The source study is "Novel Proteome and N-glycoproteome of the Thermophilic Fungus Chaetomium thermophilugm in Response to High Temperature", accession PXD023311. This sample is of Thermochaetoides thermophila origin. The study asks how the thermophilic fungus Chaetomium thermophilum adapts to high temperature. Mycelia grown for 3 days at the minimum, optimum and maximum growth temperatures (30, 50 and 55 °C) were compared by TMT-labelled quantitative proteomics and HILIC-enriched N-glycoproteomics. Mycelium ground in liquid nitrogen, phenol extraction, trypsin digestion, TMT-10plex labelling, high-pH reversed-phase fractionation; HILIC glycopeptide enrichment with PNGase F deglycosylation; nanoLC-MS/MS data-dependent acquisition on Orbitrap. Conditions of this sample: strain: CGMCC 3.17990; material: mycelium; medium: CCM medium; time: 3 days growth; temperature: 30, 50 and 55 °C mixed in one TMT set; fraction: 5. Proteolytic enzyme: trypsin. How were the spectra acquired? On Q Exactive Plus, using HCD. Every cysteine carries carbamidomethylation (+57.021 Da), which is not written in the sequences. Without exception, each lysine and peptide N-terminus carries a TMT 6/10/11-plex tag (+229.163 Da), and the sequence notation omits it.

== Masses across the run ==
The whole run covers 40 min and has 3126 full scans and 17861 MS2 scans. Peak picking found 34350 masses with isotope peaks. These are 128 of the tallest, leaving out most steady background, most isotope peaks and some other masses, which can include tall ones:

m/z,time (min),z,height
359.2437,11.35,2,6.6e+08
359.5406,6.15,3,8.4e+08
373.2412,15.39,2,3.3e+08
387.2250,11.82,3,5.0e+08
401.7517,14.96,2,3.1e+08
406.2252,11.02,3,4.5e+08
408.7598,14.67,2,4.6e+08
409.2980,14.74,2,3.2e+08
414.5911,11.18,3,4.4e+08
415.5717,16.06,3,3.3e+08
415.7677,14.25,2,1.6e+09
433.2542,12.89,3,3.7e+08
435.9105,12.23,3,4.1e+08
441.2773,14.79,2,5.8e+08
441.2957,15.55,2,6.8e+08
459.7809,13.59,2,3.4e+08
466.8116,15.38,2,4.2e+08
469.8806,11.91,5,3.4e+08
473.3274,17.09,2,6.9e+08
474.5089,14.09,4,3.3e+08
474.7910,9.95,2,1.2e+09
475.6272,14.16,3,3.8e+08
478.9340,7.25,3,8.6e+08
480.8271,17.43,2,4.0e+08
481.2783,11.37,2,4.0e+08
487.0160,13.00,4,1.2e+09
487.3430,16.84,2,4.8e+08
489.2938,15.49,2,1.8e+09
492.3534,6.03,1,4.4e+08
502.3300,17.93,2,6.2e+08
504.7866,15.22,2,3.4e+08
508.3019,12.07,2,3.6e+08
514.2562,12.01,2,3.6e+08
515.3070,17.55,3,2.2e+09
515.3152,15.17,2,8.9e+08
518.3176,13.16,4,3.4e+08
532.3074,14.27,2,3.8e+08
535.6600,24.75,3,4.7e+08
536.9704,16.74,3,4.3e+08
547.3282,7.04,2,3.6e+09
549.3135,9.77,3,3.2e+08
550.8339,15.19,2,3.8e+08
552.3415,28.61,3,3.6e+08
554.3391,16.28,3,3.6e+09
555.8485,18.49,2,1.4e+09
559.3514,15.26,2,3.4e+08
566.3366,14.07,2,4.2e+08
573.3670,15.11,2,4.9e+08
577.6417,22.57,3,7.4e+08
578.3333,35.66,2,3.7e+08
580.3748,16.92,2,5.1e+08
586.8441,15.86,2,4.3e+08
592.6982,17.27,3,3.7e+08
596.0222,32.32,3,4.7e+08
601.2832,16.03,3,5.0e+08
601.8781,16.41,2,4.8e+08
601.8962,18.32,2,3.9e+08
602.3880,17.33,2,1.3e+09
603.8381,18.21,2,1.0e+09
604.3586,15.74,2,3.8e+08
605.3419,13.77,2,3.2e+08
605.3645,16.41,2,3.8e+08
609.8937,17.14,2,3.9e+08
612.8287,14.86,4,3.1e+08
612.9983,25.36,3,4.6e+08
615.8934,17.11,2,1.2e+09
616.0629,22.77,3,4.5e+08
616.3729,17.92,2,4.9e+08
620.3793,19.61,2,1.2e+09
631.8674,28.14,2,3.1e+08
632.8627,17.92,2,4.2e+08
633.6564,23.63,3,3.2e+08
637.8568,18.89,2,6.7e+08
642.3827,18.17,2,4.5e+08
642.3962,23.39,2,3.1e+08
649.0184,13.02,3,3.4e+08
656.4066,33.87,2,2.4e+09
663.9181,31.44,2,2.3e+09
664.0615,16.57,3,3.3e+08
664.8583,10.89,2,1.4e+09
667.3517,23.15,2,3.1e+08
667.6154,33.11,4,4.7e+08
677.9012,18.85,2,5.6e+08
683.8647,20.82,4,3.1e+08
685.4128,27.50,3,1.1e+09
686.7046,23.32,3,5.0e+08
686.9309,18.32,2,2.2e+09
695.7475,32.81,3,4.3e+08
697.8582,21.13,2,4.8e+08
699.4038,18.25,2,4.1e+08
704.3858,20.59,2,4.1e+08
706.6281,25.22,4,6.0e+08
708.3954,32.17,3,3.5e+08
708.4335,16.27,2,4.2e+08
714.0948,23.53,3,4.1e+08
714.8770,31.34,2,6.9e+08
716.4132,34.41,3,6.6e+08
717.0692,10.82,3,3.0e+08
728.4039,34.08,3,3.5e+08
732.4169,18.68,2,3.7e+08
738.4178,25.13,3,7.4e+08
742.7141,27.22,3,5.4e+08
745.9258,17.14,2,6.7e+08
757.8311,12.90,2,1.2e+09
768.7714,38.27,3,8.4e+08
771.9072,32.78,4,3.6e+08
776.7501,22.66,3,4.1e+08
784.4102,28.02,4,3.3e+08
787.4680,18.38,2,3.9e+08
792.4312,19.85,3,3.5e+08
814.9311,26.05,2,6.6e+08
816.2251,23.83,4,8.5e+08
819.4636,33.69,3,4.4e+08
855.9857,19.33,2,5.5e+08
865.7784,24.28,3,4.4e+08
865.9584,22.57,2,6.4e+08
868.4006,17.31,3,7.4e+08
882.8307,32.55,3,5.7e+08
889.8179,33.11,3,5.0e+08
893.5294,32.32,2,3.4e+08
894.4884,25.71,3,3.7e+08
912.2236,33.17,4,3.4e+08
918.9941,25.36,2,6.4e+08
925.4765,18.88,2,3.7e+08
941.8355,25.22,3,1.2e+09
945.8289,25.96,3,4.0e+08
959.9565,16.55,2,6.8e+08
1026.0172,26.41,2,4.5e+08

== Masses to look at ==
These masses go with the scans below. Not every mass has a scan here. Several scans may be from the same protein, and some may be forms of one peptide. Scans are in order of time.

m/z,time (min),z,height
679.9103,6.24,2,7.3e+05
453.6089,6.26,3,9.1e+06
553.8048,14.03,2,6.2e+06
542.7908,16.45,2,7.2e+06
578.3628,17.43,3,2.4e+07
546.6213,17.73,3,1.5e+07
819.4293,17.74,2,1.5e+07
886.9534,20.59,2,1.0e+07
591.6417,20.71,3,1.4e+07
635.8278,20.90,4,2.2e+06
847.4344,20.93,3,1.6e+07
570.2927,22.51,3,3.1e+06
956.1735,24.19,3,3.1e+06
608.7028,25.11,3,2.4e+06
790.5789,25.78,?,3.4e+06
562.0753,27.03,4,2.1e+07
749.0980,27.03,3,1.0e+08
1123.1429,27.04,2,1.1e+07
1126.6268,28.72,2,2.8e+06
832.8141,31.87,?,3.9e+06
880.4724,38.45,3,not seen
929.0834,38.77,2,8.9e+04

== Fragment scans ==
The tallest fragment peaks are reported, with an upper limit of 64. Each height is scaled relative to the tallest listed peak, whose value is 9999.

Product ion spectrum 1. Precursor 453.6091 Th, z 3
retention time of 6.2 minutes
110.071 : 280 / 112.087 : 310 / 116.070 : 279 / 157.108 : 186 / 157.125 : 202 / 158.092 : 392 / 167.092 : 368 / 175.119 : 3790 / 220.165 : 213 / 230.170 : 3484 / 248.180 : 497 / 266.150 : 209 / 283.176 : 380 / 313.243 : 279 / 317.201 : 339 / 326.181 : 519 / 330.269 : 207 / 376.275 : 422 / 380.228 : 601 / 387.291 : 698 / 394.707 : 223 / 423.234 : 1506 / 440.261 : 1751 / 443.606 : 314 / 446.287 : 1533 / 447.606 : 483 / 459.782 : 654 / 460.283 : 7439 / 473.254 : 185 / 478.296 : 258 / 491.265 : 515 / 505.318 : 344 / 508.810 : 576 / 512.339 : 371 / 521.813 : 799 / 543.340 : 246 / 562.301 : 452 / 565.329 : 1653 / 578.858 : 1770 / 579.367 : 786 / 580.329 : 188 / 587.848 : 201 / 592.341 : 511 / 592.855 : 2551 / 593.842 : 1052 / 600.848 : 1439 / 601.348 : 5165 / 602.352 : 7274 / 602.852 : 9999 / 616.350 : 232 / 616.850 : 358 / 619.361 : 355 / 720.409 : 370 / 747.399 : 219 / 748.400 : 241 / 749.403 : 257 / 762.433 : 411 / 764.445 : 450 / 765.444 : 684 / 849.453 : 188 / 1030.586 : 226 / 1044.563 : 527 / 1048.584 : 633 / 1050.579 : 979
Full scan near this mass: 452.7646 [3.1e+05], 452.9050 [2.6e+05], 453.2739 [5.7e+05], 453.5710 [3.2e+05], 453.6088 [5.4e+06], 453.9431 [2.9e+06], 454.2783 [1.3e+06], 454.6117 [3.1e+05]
Peak assignments: {"y1 +R": 175.119, "y4 +PPA": 440.261, "y7^2 +SAK": 478.296, "y8^2 +S": 521.813, "b1 +S": 317.201, "b3 +SS": 491.265, "b4 +A": 562.301, "b5^2 +K": 460.283, "b6^2 +P": 508.810, "b8^2 +PA": 592.855, "y1-H2O": 157.108, "y1-NH3": 158.092, "y3-NH3": 326.181, "y4-NH3": 423.234, "b3-H2O": 473.254, "parent-H2O^3": 447.606, "int. PPA": 266.150, "imm. R-NH3": 112.087, "whole tag": 230.170}
Candidate: SSSAKPPAR
P(correct): 99%
From: Dolichyl-phosphate-mannose--protein mannosyltransferase (CTHT_0011540, G0S0X1, Chaetomium thermophilum)

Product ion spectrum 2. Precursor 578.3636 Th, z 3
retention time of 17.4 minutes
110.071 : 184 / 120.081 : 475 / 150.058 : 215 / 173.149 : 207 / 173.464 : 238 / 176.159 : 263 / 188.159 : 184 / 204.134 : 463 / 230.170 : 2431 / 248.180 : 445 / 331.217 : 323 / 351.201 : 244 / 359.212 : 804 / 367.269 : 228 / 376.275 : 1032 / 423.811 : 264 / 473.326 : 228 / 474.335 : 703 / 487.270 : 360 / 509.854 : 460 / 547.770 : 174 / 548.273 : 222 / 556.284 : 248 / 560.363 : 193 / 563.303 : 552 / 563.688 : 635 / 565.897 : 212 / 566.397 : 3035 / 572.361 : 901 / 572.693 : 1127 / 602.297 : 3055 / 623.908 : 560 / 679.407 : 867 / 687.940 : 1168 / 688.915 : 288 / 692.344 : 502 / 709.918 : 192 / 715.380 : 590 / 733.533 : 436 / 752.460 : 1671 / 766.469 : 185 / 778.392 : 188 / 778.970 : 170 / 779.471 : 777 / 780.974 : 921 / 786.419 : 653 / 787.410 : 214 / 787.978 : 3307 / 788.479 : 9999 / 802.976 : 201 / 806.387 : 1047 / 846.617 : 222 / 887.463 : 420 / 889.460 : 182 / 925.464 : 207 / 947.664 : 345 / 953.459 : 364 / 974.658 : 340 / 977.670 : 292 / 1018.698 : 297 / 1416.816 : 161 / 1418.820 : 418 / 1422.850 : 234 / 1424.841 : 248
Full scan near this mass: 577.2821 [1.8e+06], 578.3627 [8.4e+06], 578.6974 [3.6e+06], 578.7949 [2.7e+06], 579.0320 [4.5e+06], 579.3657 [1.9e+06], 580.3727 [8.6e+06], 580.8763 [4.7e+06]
Peak assignments: {"y1 +K": 376.275, "y2 +K": 733.533, "y2^2": 367.269, "y3 +L": 846.617, "y3^2": 423.811, "y4 +T": 947.664, "y4^2": 474.335, "y5 +A": 1018.698, "y5^2": 509.854, "y6^2 +L": 566.397, "y7^2 +D": 623.908, "y8^2 +Q": 687.940, "b1 +E": 359.212, "b2 +Q": 487.270, "b3 +D": 602.297, "b4 +L": 715.380, "b5 +A": 786.419, "b6 +T": 887.463, "b8^2 +LK": 679.407, "a1": 331.217, "parent-H2O^3": 572.361, "parent-NH3^3": 572.693, "whole tag": 230.170}
Candidate: EQDLATLKK
P(correct): 99%
From: Endoplasmic reticulum transmembrane protein (CTHT_0058330, G0SCT2, Chaetomium thermophilum)

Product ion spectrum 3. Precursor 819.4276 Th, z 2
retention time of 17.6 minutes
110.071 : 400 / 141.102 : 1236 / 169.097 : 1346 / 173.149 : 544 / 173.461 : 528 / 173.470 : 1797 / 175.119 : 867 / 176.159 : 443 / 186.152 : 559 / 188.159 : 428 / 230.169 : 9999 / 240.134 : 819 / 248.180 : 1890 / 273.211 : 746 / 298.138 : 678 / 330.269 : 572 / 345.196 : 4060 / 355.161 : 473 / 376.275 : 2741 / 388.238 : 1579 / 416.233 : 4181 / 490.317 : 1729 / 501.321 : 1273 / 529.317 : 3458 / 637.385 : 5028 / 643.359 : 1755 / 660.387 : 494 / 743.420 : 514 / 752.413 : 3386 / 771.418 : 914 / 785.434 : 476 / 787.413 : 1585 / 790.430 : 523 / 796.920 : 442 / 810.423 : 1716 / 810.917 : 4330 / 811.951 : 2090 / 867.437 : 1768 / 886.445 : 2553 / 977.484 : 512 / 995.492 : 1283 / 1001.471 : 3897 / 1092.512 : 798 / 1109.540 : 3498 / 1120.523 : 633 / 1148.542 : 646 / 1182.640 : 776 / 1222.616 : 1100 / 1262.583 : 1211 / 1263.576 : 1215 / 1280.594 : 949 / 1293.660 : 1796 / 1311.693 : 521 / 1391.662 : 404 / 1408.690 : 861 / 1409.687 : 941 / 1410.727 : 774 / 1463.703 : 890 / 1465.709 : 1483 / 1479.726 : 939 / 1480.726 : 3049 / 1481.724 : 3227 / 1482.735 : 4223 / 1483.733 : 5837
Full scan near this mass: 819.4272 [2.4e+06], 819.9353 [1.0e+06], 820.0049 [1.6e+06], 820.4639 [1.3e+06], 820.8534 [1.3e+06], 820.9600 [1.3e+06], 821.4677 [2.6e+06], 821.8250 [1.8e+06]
Peak assignments: {"y1 +K": 376.275, "y2 +N": 490.317, "y3 +F": 637.385, "y4 +D": 752.413, "y5 +D": 867.437, "y6 +Q": 995.492, "y7 +N": 1109.540, "y8 +I": 1222.616, "y9 +A": 1293.660, "b1 +D": 345.196, "b2 +A": 416.233, "b3 +I": 529.317, "b4 +N": 643.359, "b5 +Q": 771.418, "b6 +D": 886.445, "b7 +D": 1001.471, "b8 +F": 1148.542, "b9 +N": 1262.583, "y6-H2O": 977.484, "y7-NH3": 1092.512, "a2": 388.238, "a3": 501.321, "a5": 743.420, "parent-H2O^2": 810.423, "parent-NH3^2": 810.917, "whole tag": 230.169, "b9 isotope": 1263.576}
Candidate: DAINQDDFNK
P(correct): 99%
From: 26S protease subunit RPT4 (26S protease subunit SUG2)-like protein (CTHT_0003750, G0RZQ0, Chaetomium thermophilum)

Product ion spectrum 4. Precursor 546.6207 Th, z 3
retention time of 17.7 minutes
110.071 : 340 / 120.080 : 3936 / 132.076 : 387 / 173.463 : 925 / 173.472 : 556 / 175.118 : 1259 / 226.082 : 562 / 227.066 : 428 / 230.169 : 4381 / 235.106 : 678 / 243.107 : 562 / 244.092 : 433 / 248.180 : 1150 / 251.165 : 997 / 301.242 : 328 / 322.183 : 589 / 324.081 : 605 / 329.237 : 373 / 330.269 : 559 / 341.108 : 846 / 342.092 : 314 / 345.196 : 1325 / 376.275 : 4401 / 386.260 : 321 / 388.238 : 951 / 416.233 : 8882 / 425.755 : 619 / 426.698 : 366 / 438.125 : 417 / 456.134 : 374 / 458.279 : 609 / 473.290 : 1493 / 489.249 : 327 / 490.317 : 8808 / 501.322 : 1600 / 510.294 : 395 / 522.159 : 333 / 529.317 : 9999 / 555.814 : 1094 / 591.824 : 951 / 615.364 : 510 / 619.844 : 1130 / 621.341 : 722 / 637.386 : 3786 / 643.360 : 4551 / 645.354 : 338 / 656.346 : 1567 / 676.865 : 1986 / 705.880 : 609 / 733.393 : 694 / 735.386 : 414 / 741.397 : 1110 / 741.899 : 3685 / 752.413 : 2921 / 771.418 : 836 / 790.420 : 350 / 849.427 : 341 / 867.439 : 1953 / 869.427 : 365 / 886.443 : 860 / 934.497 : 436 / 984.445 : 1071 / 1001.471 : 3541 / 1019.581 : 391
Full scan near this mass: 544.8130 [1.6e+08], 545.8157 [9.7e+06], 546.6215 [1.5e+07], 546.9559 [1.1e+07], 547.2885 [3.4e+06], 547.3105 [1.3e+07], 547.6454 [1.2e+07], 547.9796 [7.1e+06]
Same neutral mass as scan 3, in a different charge state and at about the same time. Shared peaks include scan 3's b5, b6, b7, y1, y2, y3, y4 and y5.
Peak assignments: {"y1 +K": 376.275, "y2 +N": 490.317, "y3 +F": 637.386, "y4 +D": 752.413, "y5 +D": 867.439, "b1 +D": 345.196, "b2 +A": 416.233, "b3 +I": 529.317, "b4 +N": 643.360, "b5 +Q": 771.418, "b6 +D": 886.443, "b7 +D": 1001.471, "y2-NH3": 473.290, "y4-NH3": 735.386, "y5-H2O": 849.427, "y6-H2O^2": 489.249, "b7-NH3": 984.445, "a2": 388.238, "a3": 501.322, "a4": 615.364, "int. NQ": 243.107, "int. QD": 244.092, "imm. F": 120.080, "whole tag": 230.169}
Candidate: DAINQDDFNK
P(correct): 99%
From: 26S protease subunit RPT4 (26S protease subunit SUG2)-like protein (CTHT_0003750, G0RZQ0, Chaetomium thermophilum)

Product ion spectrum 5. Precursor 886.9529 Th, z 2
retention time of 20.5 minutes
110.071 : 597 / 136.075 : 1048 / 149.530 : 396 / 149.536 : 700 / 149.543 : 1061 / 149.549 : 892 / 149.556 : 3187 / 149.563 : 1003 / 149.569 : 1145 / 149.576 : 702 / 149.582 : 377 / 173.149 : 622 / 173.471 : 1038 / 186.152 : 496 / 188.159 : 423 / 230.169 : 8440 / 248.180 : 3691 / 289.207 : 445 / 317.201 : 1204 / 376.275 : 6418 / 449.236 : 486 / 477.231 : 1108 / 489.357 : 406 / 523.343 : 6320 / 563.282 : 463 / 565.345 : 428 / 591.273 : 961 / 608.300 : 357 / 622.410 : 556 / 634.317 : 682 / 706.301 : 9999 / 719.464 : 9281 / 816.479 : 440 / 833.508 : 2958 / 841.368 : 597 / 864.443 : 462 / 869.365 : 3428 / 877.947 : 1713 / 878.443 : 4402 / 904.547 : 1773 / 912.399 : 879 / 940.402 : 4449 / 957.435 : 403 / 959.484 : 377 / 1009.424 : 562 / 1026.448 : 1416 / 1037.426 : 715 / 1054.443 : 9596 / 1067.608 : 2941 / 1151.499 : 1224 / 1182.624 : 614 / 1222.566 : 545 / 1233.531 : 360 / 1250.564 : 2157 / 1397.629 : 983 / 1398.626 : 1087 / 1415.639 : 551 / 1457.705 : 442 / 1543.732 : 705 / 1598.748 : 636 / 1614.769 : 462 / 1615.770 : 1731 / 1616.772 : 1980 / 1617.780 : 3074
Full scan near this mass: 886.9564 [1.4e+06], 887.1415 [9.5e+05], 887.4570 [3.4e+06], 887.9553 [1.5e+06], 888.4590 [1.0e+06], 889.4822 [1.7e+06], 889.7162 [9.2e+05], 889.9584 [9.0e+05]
Peak assignments: {"y1 +K": 376.275, "y2 +F": 523.343, "y3 +V": 622.410, "y4 +P": 719.464, "y5 +N": 833.508, "y6 +A": 904.547, "y7 +Y": 1067.608, "y8 +D": 1182.624, "b1 +S": 317.201, "b2 +C": 477.231, "b3 +N": 591.273, "b4 +D": 706.301, "b5 +Y": 869.365, "b6 +A": 940.402, "b7 +N": 1054.443, "b8 +P": 1151.499, "b9 +V": 1250.564, "b10 +F": 1397.629, "y5-NH3": 816.479, "b7-NH3": 1037.426, "b9-NH3": 1233.531, "a1": 289.207, "a2": 449.236, "a3": 563.282, "a5": 841.368, "a7": 1026.448, "a9": 1222.566, "parent-H2O^2": 877.947, "parent-NH3^2": 878.443, "imm. Y": 136.075, "whole tag": 230.169, "b10 isotope": 1398.626}
Candidate: SCNDYANPVFK
P(correct): 99%
From: Dolichyl-phosphate-mannose--protein mannosyltransferase (CTHT_0011540, G0S0X1, Chaetomium thermophilum)

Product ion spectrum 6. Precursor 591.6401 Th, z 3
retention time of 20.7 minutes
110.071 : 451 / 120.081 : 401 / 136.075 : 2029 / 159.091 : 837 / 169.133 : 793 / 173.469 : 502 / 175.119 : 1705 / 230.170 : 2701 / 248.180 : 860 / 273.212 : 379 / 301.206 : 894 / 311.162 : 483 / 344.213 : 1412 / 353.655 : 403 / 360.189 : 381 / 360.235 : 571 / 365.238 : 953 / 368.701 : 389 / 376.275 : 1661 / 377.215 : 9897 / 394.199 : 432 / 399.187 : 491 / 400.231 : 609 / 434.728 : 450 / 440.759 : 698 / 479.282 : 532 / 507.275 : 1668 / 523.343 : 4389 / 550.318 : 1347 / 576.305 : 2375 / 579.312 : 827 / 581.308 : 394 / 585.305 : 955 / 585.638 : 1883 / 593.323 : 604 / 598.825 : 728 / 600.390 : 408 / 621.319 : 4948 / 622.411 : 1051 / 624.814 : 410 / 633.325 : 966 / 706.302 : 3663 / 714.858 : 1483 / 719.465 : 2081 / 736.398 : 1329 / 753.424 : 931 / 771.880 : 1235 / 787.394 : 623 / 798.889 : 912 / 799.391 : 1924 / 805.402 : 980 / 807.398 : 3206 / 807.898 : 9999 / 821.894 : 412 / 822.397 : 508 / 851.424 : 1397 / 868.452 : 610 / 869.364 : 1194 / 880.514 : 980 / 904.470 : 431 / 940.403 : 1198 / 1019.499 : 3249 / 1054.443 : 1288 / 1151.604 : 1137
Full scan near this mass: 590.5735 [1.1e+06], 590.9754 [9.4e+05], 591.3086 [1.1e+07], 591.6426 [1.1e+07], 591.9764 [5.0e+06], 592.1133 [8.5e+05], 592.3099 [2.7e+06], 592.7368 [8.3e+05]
Same neutral mass as scan 5, in a different charge state and at about the same time. Recurring here: scan 5's b4, b5, b6, b7, y1, y2, y3 and y4.
Peak assignments: {"y1 +K": 376.275, "y2 +F": 523.343, "y3 +V": 622.411, "y4 +P": 719.465, "y4^2": 360.235, "b4": 706.302, "b5 +Y": 869.364, "b6 +A": 940.403, "b7 +N": 1054.443, "parent-H2O^3": 585.638, "imm. F": 120.081, "imm. Y": 136.075, "whole tag": 230.170}
Candidate: SCNDYANPVFK
P(correct): 99%
From: Dolichyl-phosphate-mannose--protein mannosyltransferase (CTHT_0011540, G0S0X1, Chaetomium thermophilum)

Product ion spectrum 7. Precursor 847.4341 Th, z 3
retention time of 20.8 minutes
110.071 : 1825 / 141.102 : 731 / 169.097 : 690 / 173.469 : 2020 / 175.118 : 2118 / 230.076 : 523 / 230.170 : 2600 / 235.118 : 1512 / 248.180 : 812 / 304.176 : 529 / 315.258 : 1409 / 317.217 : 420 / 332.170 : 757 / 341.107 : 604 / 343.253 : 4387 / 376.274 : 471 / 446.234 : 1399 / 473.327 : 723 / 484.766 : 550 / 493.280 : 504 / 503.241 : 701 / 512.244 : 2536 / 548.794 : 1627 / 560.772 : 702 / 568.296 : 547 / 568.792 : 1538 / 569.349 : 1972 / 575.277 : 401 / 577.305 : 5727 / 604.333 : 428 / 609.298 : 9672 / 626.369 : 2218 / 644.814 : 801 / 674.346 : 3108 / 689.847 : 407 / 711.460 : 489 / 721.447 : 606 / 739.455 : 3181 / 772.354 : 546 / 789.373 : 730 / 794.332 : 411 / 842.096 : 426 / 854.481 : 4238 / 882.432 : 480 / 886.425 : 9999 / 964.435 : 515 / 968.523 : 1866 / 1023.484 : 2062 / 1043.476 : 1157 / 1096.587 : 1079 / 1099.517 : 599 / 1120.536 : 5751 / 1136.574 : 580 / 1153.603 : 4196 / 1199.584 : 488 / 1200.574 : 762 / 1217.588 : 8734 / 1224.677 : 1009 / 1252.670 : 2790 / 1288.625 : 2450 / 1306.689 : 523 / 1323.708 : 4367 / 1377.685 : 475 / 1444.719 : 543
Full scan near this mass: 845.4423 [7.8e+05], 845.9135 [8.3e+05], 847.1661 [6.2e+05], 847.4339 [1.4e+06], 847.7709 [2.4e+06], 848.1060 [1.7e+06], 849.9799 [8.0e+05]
Peak assignments: {"y1 +R": 175.118, "y4 +GVD": 446.234, "y5 +E": 575.277, "y6 +V": 674.346, "y7 +D": 789.373, "y8 +P": 886.425, "y9 +H": 1023.484, "y9^2": 512.244, "y10 +P": 1120.536, "y10^2": 560.772, "y11 +P": 1217.588, "y11^2": 609.298, "y12 +A": 1288.625, "y12^2": 644.814, "y14 +GV": 1444.719, "y21^2": 1099.517, "b1 +L": 343.253, "b3 +PE": 569.349, "b4 +G": 626.369, "b5 +L": 739.455, "b6 +D": 854.481, "b7 +N": 968.523, "b8 +Q": 1096.587, "b9 +G": 1153.603, "b10 +V": 1252.670, "b11 +A": 1323.708, "y9-H2O^2": 503.241, "y11-H2O": 1199.584, "b5-H2O": 721.447, "b9-NH3": 1136.574, "b11-NH3": 1306.689, "a1": 315.258, "a5": 711.460, "a10": 1224.677, "int. AP-CO": 141.102, "int. AP": 169.097, "int. DN": 230.076, "int. PH": 235.118, "int. PPH": 332.170, "imm. H": 110.071, "whole tag": 230.170}
Candidate: LPEGLDNQGVAPPHPDVEGVDR
P(correct): 99%
From: Dolichyl-phosphate-mannose--protein mannosyltransferase (CTHT_0011540, G0S0X1, Chaetomium thermophilum)

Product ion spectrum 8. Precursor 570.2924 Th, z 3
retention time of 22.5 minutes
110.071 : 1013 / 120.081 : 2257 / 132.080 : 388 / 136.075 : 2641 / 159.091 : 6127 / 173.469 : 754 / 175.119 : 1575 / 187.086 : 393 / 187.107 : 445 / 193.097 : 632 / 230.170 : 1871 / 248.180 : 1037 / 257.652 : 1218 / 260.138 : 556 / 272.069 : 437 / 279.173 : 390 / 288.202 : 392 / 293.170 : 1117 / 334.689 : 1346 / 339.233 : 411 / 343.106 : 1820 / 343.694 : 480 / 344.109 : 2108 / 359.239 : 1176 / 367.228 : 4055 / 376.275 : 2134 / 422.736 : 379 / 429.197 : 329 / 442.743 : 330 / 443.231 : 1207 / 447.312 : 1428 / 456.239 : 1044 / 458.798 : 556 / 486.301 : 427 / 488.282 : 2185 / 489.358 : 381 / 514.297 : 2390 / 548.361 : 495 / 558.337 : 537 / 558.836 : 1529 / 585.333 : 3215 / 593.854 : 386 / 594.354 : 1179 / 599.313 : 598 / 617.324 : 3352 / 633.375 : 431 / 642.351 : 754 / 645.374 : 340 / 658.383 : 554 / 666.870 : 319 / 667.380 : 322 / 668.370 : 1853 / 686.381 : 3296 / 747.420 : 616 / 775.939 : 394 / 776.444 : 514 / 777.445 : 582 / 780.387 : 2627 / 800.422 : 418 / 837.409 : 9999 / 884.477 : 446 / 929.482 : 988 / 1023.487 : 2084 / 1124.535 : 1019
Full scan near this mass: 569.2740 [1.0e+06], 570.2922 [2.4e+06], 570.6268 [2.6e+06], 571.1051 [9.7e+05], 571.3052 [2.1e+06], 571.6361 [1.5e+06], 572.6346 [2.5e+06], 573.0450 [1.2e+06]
Peak assignments: {"y1 +R": 175.119, "y2 +L": 288.202, "y3 +A": 359.239, "y4 +E": 488.282, "y5 +E": 617.324, "y6 +Y": 780.387, "y7 +G": 837.409, "y8 +W": 1023.487, "y9 +T": 1124.535, "b1 +H": 367.228, "b2 +F": 514.297, "b2^2": 257.652, "b3 +A": 585.333, "b3^2": 293.170, "b4 +T": 686.381, "b4^2": 343.694, "b6 +WG": 929.482, "y5-H2O": 599.313, "b4-H2O": 668.370, "b4-H2O^2": 334.689, "b6-H2O^2": 456.239, "a1": 339.233, "a2": 486.301, "a4": 658.383, "imm. H": 110.071, "imm. F": 120.081, "imm. Y": 136.075, "imm. W": 159.091, "whole tag": 230.170}
Candidate: HFATWGYEEALR
P(correct): 99%
From: Putative sequence-specific DNA binding protein (CTHT_0052380, G0SDN2, Chaetomium thermophilum)

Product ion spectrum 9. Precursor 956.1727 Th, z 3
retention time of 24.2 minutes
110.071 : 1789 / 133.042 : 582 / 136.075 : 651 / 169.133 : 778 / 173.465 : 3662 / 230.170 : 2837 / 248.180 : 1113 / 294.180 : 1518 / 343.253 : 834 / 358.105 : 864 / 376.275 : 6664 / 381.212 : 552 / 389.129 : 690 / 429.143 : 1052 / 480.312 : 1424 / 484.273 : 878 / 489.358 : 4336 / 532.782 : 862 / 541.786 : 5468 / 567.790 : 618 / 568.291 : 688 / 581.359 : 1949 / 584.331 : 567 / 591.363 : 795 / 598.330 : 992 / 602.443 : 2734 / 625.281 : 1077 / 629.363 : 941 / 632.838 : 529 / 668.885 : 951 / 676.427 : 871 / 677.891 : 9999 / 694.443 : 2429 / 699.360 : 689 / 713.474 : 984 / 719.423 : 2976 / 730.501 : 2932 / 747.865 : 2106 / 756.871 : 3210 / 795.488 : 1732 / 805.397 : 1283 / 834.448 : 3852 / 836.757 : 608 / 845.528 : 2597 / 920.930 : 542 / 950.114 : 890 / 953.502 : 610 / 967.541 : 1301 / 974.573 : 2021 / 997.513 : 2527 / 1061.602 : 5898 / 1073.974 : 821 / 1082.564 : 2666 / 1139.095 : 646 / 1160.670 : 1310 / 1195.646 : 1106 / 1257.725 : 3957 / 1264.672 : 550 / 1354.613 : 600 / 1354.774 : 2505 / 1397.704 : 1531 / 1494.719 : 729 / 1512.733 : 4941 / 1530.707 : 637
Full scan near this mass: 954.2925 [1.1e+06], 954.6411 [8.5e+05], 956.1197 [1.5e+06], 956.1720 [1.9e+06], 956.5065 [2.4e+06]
Peak assignments: {"y1 +K": 376.275, "y2 +I": 489.358, "y3 +L": 602.443, "y4 +Q": 730.501, "y5 +D": 845.528, "y6 +E": 974.573, "y7 +S": 1061.602, "y8 +V": 1160.670, "y9 +P": 1257.725, "y9^2": 629.363, "y10 +P": 1354.774, "y10^2": 677.891, "b1 +I": 343.253, "b2 +H": 480.312, "b3 +T": 581.359, "b4 +I": 694.443, "b5 +T": 795.488, "b7 +GD": 967.541, "b7^2": 484.273, "b8 +D": 1082.564, "b8^2": 541.786, "b9 +L": 1195.646, "b9^2": 598.330, "b11 +SD": 1397.704, "b11^2": 699.360, "b12 +D": 1512.733, "b12^2": 756.871, "b13^2 +P": 805.397, "y4-NH3": 713.474, "y10-H2O^2": 668.885, "b4-H2O": 676.427, "b8-H2O^2": 532.782, "b10-H2O": 1264.672, "b10-H2O^2": 632.838, "b12-H2O": 1494.719, "b12-H2O^2": 747.865, "int. PPV": 294.180, "int. PPVS": 381.212, "int. TGDD": 389.129, "int. PPVSED": 625.281, "imm. H": 110.071, "whole tag": 230.170}
Candidate: IHTITGDDLSDDPPVSEDQLIK
P(correct): 99%
From: Nucleoporin NUP82 (NUP82, G0S4F3, Chaetomium thermophilum)

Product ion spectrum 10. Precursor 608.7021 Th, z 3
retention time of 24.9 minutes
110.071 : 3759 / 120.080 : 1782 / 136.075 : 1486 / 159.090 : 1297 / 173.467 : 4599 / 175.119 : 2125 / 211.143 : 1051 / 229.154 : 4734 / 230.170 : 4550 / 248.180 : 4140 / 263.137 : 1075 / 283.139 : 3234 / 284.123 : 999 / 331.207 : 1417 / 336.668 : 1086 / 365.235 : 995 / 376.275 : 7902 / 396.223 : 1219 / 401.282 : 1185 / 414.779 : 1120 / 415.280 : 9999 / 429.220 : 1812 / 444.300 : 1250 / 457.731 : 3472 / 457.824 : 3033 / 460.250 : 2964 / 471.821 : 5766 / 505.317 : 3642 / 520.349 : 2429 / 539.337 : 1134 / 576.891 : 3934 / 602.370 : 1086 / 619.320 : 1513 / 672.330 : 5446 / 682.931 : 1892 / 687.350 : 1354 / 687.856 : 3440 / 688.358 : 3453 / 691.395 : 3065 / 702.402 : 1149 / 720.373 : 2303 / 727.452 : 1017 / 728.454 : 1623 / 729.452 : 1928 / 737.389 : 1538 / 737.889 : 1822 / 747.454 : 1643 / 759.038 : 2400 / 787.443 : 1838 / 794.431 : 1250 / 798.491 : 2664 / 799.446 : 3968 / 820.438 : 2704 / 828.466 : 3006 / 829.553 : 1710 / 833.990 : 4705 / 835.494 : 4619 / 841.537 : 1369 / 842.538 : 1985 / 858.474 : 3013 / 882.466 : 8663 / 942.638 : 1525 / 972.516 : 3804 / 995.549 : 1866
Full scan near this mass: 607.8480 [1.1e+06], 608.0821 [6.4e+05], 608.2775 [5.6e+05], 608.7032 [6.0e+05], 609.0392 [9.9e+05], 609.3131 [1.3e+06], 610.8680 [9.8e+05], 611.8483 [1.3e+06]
Peak assignments: {"y1 +R": 175.119, "y3 +VG": 331.207, "y4 +E": 460.250, "y6 +PN(deam)": 672.330, "y6^2": 336.668, "y8 +PL": 882.466, "y9 +I": 995.549, "b3 +KIE": 829.553, "b3^2": 415.280, "b4 +I": 942.638, "b4^2": 471.821, "b5^2 +P": 520.349, "b6^2 +L": 576.891, "b8^2 +PN(deam)": 682.931, "b9^2 +E": 747.454, "whole tag": 230.170}
Candidate: KIEIPLPN(deam)EVGR
P(correct): 98%
From: 26S protease subunit RPT4 (26S protease subunit SUG2)-like protein (CTHT_0003750, G0RZQ0, Chaetomium thermophilum)

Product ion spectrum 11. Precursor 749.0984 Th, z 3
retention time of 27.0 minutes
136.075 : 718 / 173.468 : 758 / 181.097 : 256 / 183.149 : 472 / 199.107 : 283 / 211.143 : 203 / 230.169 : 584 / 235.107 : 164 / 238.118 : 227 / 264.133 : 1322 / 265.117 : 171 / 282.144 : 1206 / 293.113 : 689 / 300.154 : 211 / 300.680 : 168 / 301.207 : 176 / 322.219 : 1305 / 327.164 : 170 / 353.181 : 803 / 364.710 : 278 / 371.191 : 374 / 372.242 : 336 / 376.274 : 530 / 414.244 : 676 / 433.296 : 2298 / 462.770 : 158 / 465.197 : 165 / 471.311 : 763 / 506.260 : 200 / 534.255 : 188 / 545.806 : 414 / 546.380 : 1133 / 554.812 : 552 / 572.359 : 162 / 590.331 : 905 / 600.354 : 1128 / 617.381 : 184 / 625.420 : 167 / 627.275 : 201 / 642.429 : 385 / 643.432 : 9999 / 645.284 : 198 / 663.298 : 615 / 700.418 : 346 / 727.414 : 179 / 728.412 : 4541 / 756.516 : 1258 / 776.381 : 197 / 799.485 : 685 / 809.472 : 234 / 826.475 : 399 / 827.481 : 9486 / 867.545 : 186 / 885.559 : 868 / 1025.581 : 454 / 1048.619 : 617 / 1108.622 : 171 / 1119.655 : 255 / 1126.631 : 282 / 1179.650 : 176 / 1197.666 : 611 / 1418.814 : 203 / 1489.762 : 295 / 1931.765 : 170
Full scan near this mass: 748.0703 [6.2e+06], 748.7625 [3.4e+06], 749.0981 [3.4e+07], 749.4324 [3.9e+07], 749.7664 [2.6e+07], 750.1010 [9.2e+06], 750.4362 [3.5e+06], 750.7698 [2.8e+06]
Peak assignments: {"y1 +K": 376.274, "y2 +G": 433.296, "y3 +L": 546.380, "y4 +P": 643.432, "y4^2": 322.219, "y5 +L": 756.516, "y6 +E": 885.559, "y7 +Y": 1048.619, "y8 +A": 1119.655, "y11 +PTT": 1418.814, "b1 +A": 301.207, "b2 +A": 372.242, "b3 +V": 471.311, "b4 +E": 600.354, "b5 +Q": 728.412, "b6 +V": 827.481, "b8 +PT": 1025.581, "b9 +T": 1126.631, "b10 +A": 1197.666, "b12 +YE": 1489.762, "y4-H2O": 625.420, "y6-H2O": 867.545, "b6-H2O": 809.472, "b9-H2O": 1108.622, "b10-H2O": 1179.650, "a4": 572.359, "a5": 700.418, "a6": 799.485, "int. PT-H2O": 181.097, "int. LP-CO": 183.149, "int. PT": 199.107, "int. LP": 211.143, "int. AY": 235.107, "int. YE-CO": 265.117, "int. AVE-H2O": 282.144, "int. YE": 293.113, "int. AVE": 300.154, "int. PTTA": 371.191, "int. TAYE": 465.197, "int. PTTAY": 534.255, "int. PTTAYE": 663.298, "imm. Y": 136.075, "whole tag": 230.169}
Candidate: AAVEQVPTTAYELPLGK
P(correct): 99%
From: 2-oxoisovalerate dehydrogenase subunit beta, mitochondrial (CTHT_0041430, P9WF02, Chaetomium thermophilum)

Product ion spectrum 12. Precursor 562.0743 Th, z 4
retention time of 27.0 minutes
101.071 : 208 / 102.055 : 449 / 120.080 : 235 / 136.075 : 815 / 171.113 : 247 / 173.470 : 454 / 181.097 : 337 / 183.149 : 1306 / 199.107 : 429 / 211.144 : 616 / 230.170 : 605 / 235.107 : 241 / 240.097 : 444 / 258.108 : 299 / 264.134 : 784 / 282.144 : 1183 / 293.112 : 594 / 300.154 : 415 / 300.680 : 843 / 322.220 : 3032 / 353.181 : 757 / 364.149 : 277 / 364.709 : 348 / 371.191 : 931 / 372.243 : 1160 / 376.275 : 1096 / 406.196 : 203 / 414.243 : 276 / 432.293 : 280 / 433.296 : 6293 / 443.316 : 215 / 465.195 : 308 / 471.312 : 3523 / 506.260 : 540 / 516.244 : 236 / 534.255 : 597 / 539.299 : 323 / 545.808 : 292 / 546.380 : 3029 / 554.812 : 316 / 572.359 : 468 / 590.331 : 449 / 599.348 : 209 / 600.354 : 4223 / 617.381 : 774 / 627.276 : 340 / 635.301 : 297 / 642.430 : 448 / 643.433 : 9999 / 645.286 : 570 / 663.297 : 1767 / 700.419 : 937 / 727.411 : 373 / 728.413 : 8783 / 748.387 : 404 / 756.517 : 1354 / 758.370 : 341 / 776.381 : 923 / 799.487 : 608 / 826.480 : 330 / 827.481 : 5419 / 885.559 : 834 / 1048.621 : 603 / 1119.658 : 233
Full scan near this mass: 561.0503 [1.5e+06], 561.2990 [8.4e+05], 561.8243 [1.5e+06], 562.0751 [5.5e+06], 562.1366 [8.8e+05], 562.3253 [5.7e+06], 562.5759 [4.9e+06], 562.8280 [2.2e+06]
The same neutral mass as scan 11, at another charge and at about the same time. Recurring here: scan 11's y2, y3, y4, y4^2, y5, y6, y7 and y8.
Peak assignments: {"y1 +K": 376.275, "y2 +G": 433.296, "y3 +L": 546.380, "y4 +P": 643.433, "y4^2": 322.220, "y5 +L": 756.517, "y6 +E": 885.559, "y7 +Y": 1048.621, "y8 +A": 1119.658, "b2 +AA": 372.243, "b3 +V": 471.312, "b4 +E": 600.354, "b5 +Q": 728.413, "b6 +V": 827.481, "a3": 443.316, "a4": 572.359, "a5": 700.419, "a6": 799.487, "int. AV": 171.113, "int. PT-H2O": 181.097, "int. LP-CO": 183.149, "int. PT": 199.107, "int. LP": 211.144, "int. AY": 235.107, "int. EQ-H2O": 240.097, "int. EQ": 258.108, "int. AVE-H2O": 282.144, "int. YE": 293.112, "int. AVE": 300.154, "int. AYE": 364.149, "int. PTTA": 371.191, "int. YEL": 406.196, "int. TAYE": 465.195, "int. PTTAY": 534.255, "int. PTTAYE": 663.297, "imm. Q": 101.071, "imm. E": 102.055, "imm. Y": 136.075, "whole tag": 230.170}
Candidate: AAVEQVPTTAYELPLGK
P(correct): 99%
From: 2-oxoisovalerate dehydrogenase subunit beta, mitochondrial (CTHT_0041430, P9WF02, Chaetomium thermophilum)

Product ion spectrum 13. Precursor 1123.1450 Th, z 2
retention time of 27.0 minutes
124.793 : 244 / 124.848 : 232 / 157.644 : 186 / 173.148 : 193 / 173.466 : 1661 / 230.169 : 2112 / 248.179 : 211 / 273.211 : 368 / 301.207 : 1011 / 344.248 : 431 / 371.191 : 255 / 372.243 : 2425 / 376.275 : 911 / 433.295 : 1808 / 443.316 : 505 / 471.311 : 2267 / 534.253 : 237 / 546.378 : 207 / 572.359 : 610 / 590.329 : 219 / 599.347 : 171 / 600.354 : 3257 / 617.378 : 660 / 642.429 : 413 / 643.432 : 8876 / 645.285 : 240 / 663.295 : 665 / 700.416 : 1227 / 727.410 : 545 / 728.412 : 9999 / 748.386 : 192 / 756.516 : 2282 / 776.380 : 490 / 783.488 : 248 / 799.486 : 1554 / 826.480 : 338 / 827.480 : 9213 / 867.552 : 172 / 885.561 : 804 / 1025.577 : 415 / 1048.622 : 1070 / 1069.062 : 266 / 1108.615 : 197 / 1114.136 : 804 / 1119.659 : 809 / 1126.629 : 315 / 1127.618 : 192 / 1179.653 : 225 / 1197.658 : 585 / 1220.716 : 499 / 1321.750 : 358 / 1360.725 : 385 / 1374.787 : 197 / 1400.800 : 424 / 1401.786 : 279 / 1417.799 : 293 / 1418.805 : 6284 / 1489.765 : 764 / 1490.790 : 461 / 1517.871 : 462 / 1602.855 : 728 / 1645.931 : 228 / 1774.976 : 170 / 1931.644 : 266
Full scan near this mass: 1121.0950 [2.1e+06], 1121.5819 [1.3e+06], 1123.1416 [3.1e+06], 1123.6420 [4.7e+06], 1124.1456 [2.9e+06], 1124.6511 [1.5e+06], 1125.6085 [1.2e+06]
Same neutral mass as scan 11, at another charge and at about the same time. Recurring here: that scan's y2, y3, y4, y5, y6, y7, y8 and y11.
Peak assignments: {"y1 +K": 376.275, "y2 +G": 433.295, "y3 +L": 546.378, "y4 +P": 643.432, "y5 +L": 756.516, "y6 +E": 885.561, "y7 +Y": 1048.622, "y8 +A": 1119.659, "y9 +T": 1220.716, "y10 +T": 1321.750, "y11 +P": 1418.805, "y12 +V": 1517.871, "y13 +Q": 1645.931, "y14 +E": 1774.976, "b1 +A": 301.207, "b2 +A": 372.243, "b3 +V": 471.311, "b4 +E": 600.354, "b5 +Q": 728.412, "b6 +V": 827.480, "b8 +PT": 1025.577, "b9 +T": 1126.629, "b10 +A": 1197.658, "b11 +Y": 1360.725, "b12 +E": 1489.765, "b13 +L": 1602.855, "y6-H2O": 867.552, "y11-H2O": 1400.800, "y11-NH3": 1401.786, "b9-H2O": 1108.615, "b10-H2O": 1179.653, "a1": 273.211, "a2": 344.248, "a3": 443.316, "a4": 572.359, "a5": 700.416, "a6": 799.486, "parent-H2O^2": 1114.136, "int. PTTA": 371.191, "int. PTTAY": 534.253, "int. PTTAYE": 663.295, "whole tag": 230.169}
Candidate: AAVEQVPTTAYELPLGK
P(correct): 99%
From: 2-oxoisovalerate dehydrogenase subunit beta, mitochondrial (CTHT_0041430, P9WF02, Chaetomium thermophilum)

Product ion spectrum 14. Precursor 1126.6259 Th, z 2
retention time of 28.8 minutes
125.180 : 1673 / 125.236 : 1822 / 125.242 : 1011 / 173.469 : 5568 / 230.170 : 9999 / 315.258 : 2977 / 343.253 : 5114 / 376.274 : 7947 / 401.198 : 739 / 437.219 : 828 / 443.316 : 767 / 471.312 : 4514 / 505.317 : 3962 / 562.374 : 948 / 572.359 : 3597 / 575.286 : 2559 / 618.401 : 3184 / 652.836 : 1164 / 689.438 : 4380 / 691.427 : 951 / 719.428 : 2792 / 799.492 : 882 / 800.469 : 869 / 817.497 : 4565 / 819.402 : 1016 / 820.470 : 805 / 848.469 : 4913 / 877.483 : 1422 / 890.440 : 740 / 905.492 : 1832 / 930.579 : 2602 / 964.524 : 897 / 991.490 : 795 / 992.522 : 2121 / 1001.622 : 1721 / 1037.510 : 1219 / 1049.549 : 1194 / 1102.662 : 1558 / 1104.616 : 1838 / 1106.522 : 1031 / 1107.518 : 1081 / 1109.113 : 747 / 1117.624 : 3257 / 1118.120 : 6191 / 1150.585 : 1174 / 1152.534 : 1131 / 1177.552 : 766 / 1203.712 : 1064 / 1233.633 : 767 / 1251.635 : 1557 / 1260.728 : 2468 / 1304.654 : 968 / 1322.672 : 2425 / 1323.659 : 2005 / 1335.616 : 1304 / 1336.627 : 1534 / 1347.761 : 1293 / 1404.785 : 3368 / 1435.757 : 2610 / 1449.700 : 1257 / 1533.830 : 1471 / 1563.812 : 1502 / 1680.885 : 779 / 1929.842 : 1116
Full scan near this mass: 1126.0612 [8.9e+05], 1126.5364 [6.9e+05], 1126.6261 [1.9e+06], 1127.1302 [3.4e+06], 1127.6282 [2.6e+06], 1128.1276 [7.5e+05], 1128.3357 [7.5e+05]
Peak assignments: {"y1 +K": 376.274, "y2 +E": 505.317, "y3 +L": 618.401, "y4 +A": 689.438, "y5 +Q": 817.497, "y6 +I": 930.579, "y7 +A": 1001.622, "y8 +T": 1102.662, "y9 +T": 1203.712, "y10 +G": 1260.728, "y11 +S": 1347.761, "y12 +G": 1404.785, "y13 +E": 1533.830, "y14 +F": 1680.885, "b1 +I": 343.253, "b2 +Q": 471.312, "b3 +T": 572.359, "b4 +F": 719.428, "b5 +E": 848.469, "b6 +G": 905.492, "b7 +S": 992.522, "b8 +G": 1049.549, "b9 +T": 1150.585, "b10 +T": 1251.635, "b11 +A": 1322.672, "b12 +I": 1435.757, "b13 +Q": 1563.812, "y5-H2O": 799.492, "y5-NH3": 800.469, "b10-H2O": 1233.633, "b11-H2O": 1304.654, "a1": 315.258, "a2": 443.316, "a4": 691.427, "a5": 820.470, "a7": 964.524, "parent-H2O^2": 1117.624, "parent-NH3^2": 1118.120, "whole tag": 230.170}
Candidate: IQTFEGSGTTAIQALEK
P(correct): 99%
From: DNA-directed RNA polymerase-like protein (CTHT_0023150, G0S4Q4, Chaetomium thermophilum)

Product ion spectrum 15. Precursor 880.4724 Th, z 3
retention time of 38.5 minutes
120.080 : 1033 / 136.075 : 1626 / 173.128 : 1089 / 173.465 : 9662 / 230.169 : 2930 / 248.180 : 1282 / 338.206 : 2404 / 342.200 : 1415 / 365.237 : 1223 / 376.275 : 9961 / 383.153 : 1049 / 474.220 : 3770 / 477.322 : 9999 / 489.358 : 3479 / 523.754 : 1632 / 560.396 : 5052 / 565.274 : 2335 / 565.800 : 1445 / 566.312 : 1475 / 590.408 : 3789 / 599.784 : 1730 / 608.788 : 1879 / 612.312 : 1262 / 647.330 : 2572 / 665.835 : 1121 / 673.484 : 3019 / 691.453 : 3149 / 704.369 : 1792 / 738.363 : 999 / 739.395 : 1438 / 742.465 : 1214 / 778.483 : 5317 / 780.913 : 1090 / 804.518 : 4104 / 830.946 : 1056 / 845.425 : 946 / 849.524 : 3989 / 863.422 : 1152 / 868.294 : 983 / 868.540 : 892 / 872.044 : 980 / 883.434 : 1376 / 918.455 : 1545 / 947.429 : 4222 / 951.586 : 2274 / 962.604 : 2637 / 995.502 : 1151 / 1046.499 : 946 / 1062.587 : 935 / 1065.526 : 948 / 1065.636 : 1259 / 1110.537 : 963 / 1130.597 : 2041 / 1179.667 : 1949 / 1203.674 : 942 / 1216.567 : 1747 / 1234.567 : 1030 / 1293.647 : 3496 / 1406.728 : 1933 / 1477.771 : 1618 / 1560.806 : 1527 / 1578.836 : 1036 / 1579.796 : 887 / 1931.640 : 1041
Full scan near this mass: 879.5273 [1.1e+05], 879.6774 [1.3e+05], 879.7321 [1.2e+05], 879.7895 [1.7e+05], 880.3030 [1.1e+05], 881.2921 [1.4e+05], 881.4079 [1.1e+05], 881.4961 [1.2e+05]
Peak assignments: {"y1 +K": 376.275, "y2 +L": 489.358, "y3 +A": 560.396, "y4 +L": 673.484, "y5 +M": 804.518, "y6 +F": 951.586, "y7 +N": 1065.636, "y8 +N": 1179.667, "b6": 947.429, "b7 +V": 1046.499, "b9 +TS": 1234.567, "b6-CH4SO": 883.434, "b9-H2O": 1216.567, "imm. F": 120.080, "whole tag": 230.169}
Candidate: M(ox)PTENEVTSLLNNFMLALK
P(correct): 99%
From: Putative sequence-specific DNA binding protein (CTHT_0052380, G0SDN2, Chaetomium thermophilum)

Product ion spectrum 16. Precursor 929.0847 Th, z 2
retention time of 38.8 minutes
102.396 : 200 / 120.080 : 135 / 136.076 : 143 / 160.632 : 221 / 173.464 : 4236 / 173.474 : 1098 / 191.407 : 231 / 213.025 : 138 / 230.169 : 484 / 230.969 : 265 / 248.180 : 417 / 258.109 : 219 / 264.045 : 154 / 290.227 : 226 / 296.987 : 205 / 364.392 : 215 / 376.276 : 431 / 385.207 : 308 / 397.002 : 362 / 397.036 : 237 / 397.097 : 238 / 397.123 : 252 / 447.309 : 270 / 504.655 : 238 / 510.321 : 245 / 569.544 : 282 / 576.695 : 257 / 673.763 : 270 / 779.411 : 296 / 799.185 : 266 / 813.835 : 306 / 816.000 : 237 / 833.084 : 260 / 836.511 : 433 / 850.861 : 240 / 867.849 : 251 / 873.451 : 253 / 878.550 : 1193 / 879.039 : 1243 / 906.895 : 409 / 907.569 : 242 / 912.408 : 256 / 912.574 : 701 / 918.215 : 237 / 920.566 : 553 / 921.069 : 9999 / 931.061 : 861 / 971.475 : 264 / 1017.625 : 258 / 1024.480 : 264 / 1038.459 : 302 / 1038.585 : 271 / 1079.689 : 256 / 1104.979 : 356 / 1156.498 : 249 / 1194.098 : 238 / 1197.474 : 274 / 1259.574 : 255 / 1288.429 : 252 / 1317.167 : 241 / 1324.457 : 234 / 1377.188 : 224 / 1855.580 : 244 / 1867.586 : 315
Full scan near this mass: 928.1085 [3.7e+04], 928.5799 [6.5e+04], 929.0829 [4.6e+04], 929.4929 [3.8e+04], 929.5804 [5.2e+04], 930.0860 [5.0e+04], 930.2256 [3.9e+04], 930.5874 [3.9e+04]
Peak assignments: none made
Candidate: no peptide assigned

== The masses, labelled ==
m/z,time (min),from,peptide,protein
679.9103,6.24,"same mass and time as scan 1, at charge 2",SSSAKPPAR,Dolichyl-phosphate-mannose--protein mannosyltransferase (G0S0X1)
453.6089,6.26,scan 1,SSSAKPPAR,Dolichyl-phosphate-mannose--protein mannosyltransferase (G0S0X1)
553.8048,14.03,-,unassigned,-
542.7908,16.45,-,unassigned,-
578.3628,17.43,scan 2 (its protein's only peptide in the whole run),EQDLATLKK,Endoplasmic reticulum transmembrane protein (G0SCT2) (rests on one peptide)
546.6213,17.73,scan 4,DAINQDDFNK,26S protease subunit RPT4 (26S protease subunit SUG2)-like protein (G0RZQ0)
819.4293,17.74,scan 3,DAINQDDFNK,26S protease subunit RPT4 (26S protease subunit SUG2)-like protein (G0RZQ0)
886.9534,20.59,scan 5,SCNDYANPVFK,Dolichyl-phosphate-mannose--protein mannosyltransferase (G0S0X1)
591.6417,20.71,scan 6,SCNDYANPVFK,Dolichyl-phosphate-mannose--protein mannosyltransferase (G0S0X1)
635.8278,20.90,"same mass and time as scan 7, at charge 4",LPEGLDNQGVAPPHPDVEGVDR,Dolichyl-phosphate-mannose--protein mannosyltransferase (G0S0X1)
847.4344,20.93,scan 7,LPEGLDNQGVAPPHPDVEGVDR,Dolichyl-phosphate-mannose--protein mannosyltransferase (G0S0X1)
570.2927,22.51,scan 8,HFATWGYEEALR,Putative sequence-specific DNA binding protein (G0SDN2)
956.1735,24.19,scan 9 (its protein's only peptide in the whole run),IHTITGDDLSDDPPVSEDQLIK,NUP82 (rests on one peptide)
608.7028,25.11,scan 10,KIEIPLPN(deam)EVGR,26S protease subunit RPT4 (26S protease subunit SUG2)-like protein (G0RZQ0)
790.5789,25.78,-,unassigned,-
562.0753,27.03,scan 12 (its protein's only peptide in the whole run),AAVEQVPTTAYELPLGK,CTHT_0041430 (rests on one peptide)
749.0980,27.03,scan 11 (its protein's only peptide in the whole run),AAVEQVPTTAYELPLGK,CTHT_0041430 (rests on one peptide)
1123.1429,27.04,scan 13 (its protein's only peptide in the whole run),AAVEQVPTTAYELPLGK,CTHT_0041430 (rests on one peptide)
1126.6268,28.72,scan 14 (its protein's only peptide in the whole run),IQTFEGSGTTAIQALEK,DNA-directed RNA polymerase-like protein (G0S4Q4) (rests on one peptide)
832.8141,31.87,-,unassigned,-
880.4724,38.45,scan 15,M(ox)PTENEVTSLLNNFMLALK,Putative sequence-specific DNA binding protein (G0SDN2)
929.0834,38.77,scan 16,unassigned,-

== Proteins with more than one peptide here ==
- Scans 1, 5, 6 and 7: 3 peptides of Dolichyl-phosphate-mannose--protein mannosyltransferase (CTHT_0011540, G0S0X1, Chaetomium thermophilum). These scans cover residues 4-12, 639-649 and 888-909 of its 959 residues.
- Scans 3, 4 and 10: 2 peptides of 26S protease subunit RPT4 (26S protease subunit SUG2)-like protein (CTHT_0003750, G0RZQ0, Chaetomium thermophilum). These scans cover residues 300-311 and 362-371 of its 391 residues.
- Scans 8 and 15: 2 peptides of Putative sequence-specific DNA binding protein (CTHT_0052380, G0SDN2, Chaetomium thermophilum). These scans cover residues 266-277 and 310-328 of its 443 residues.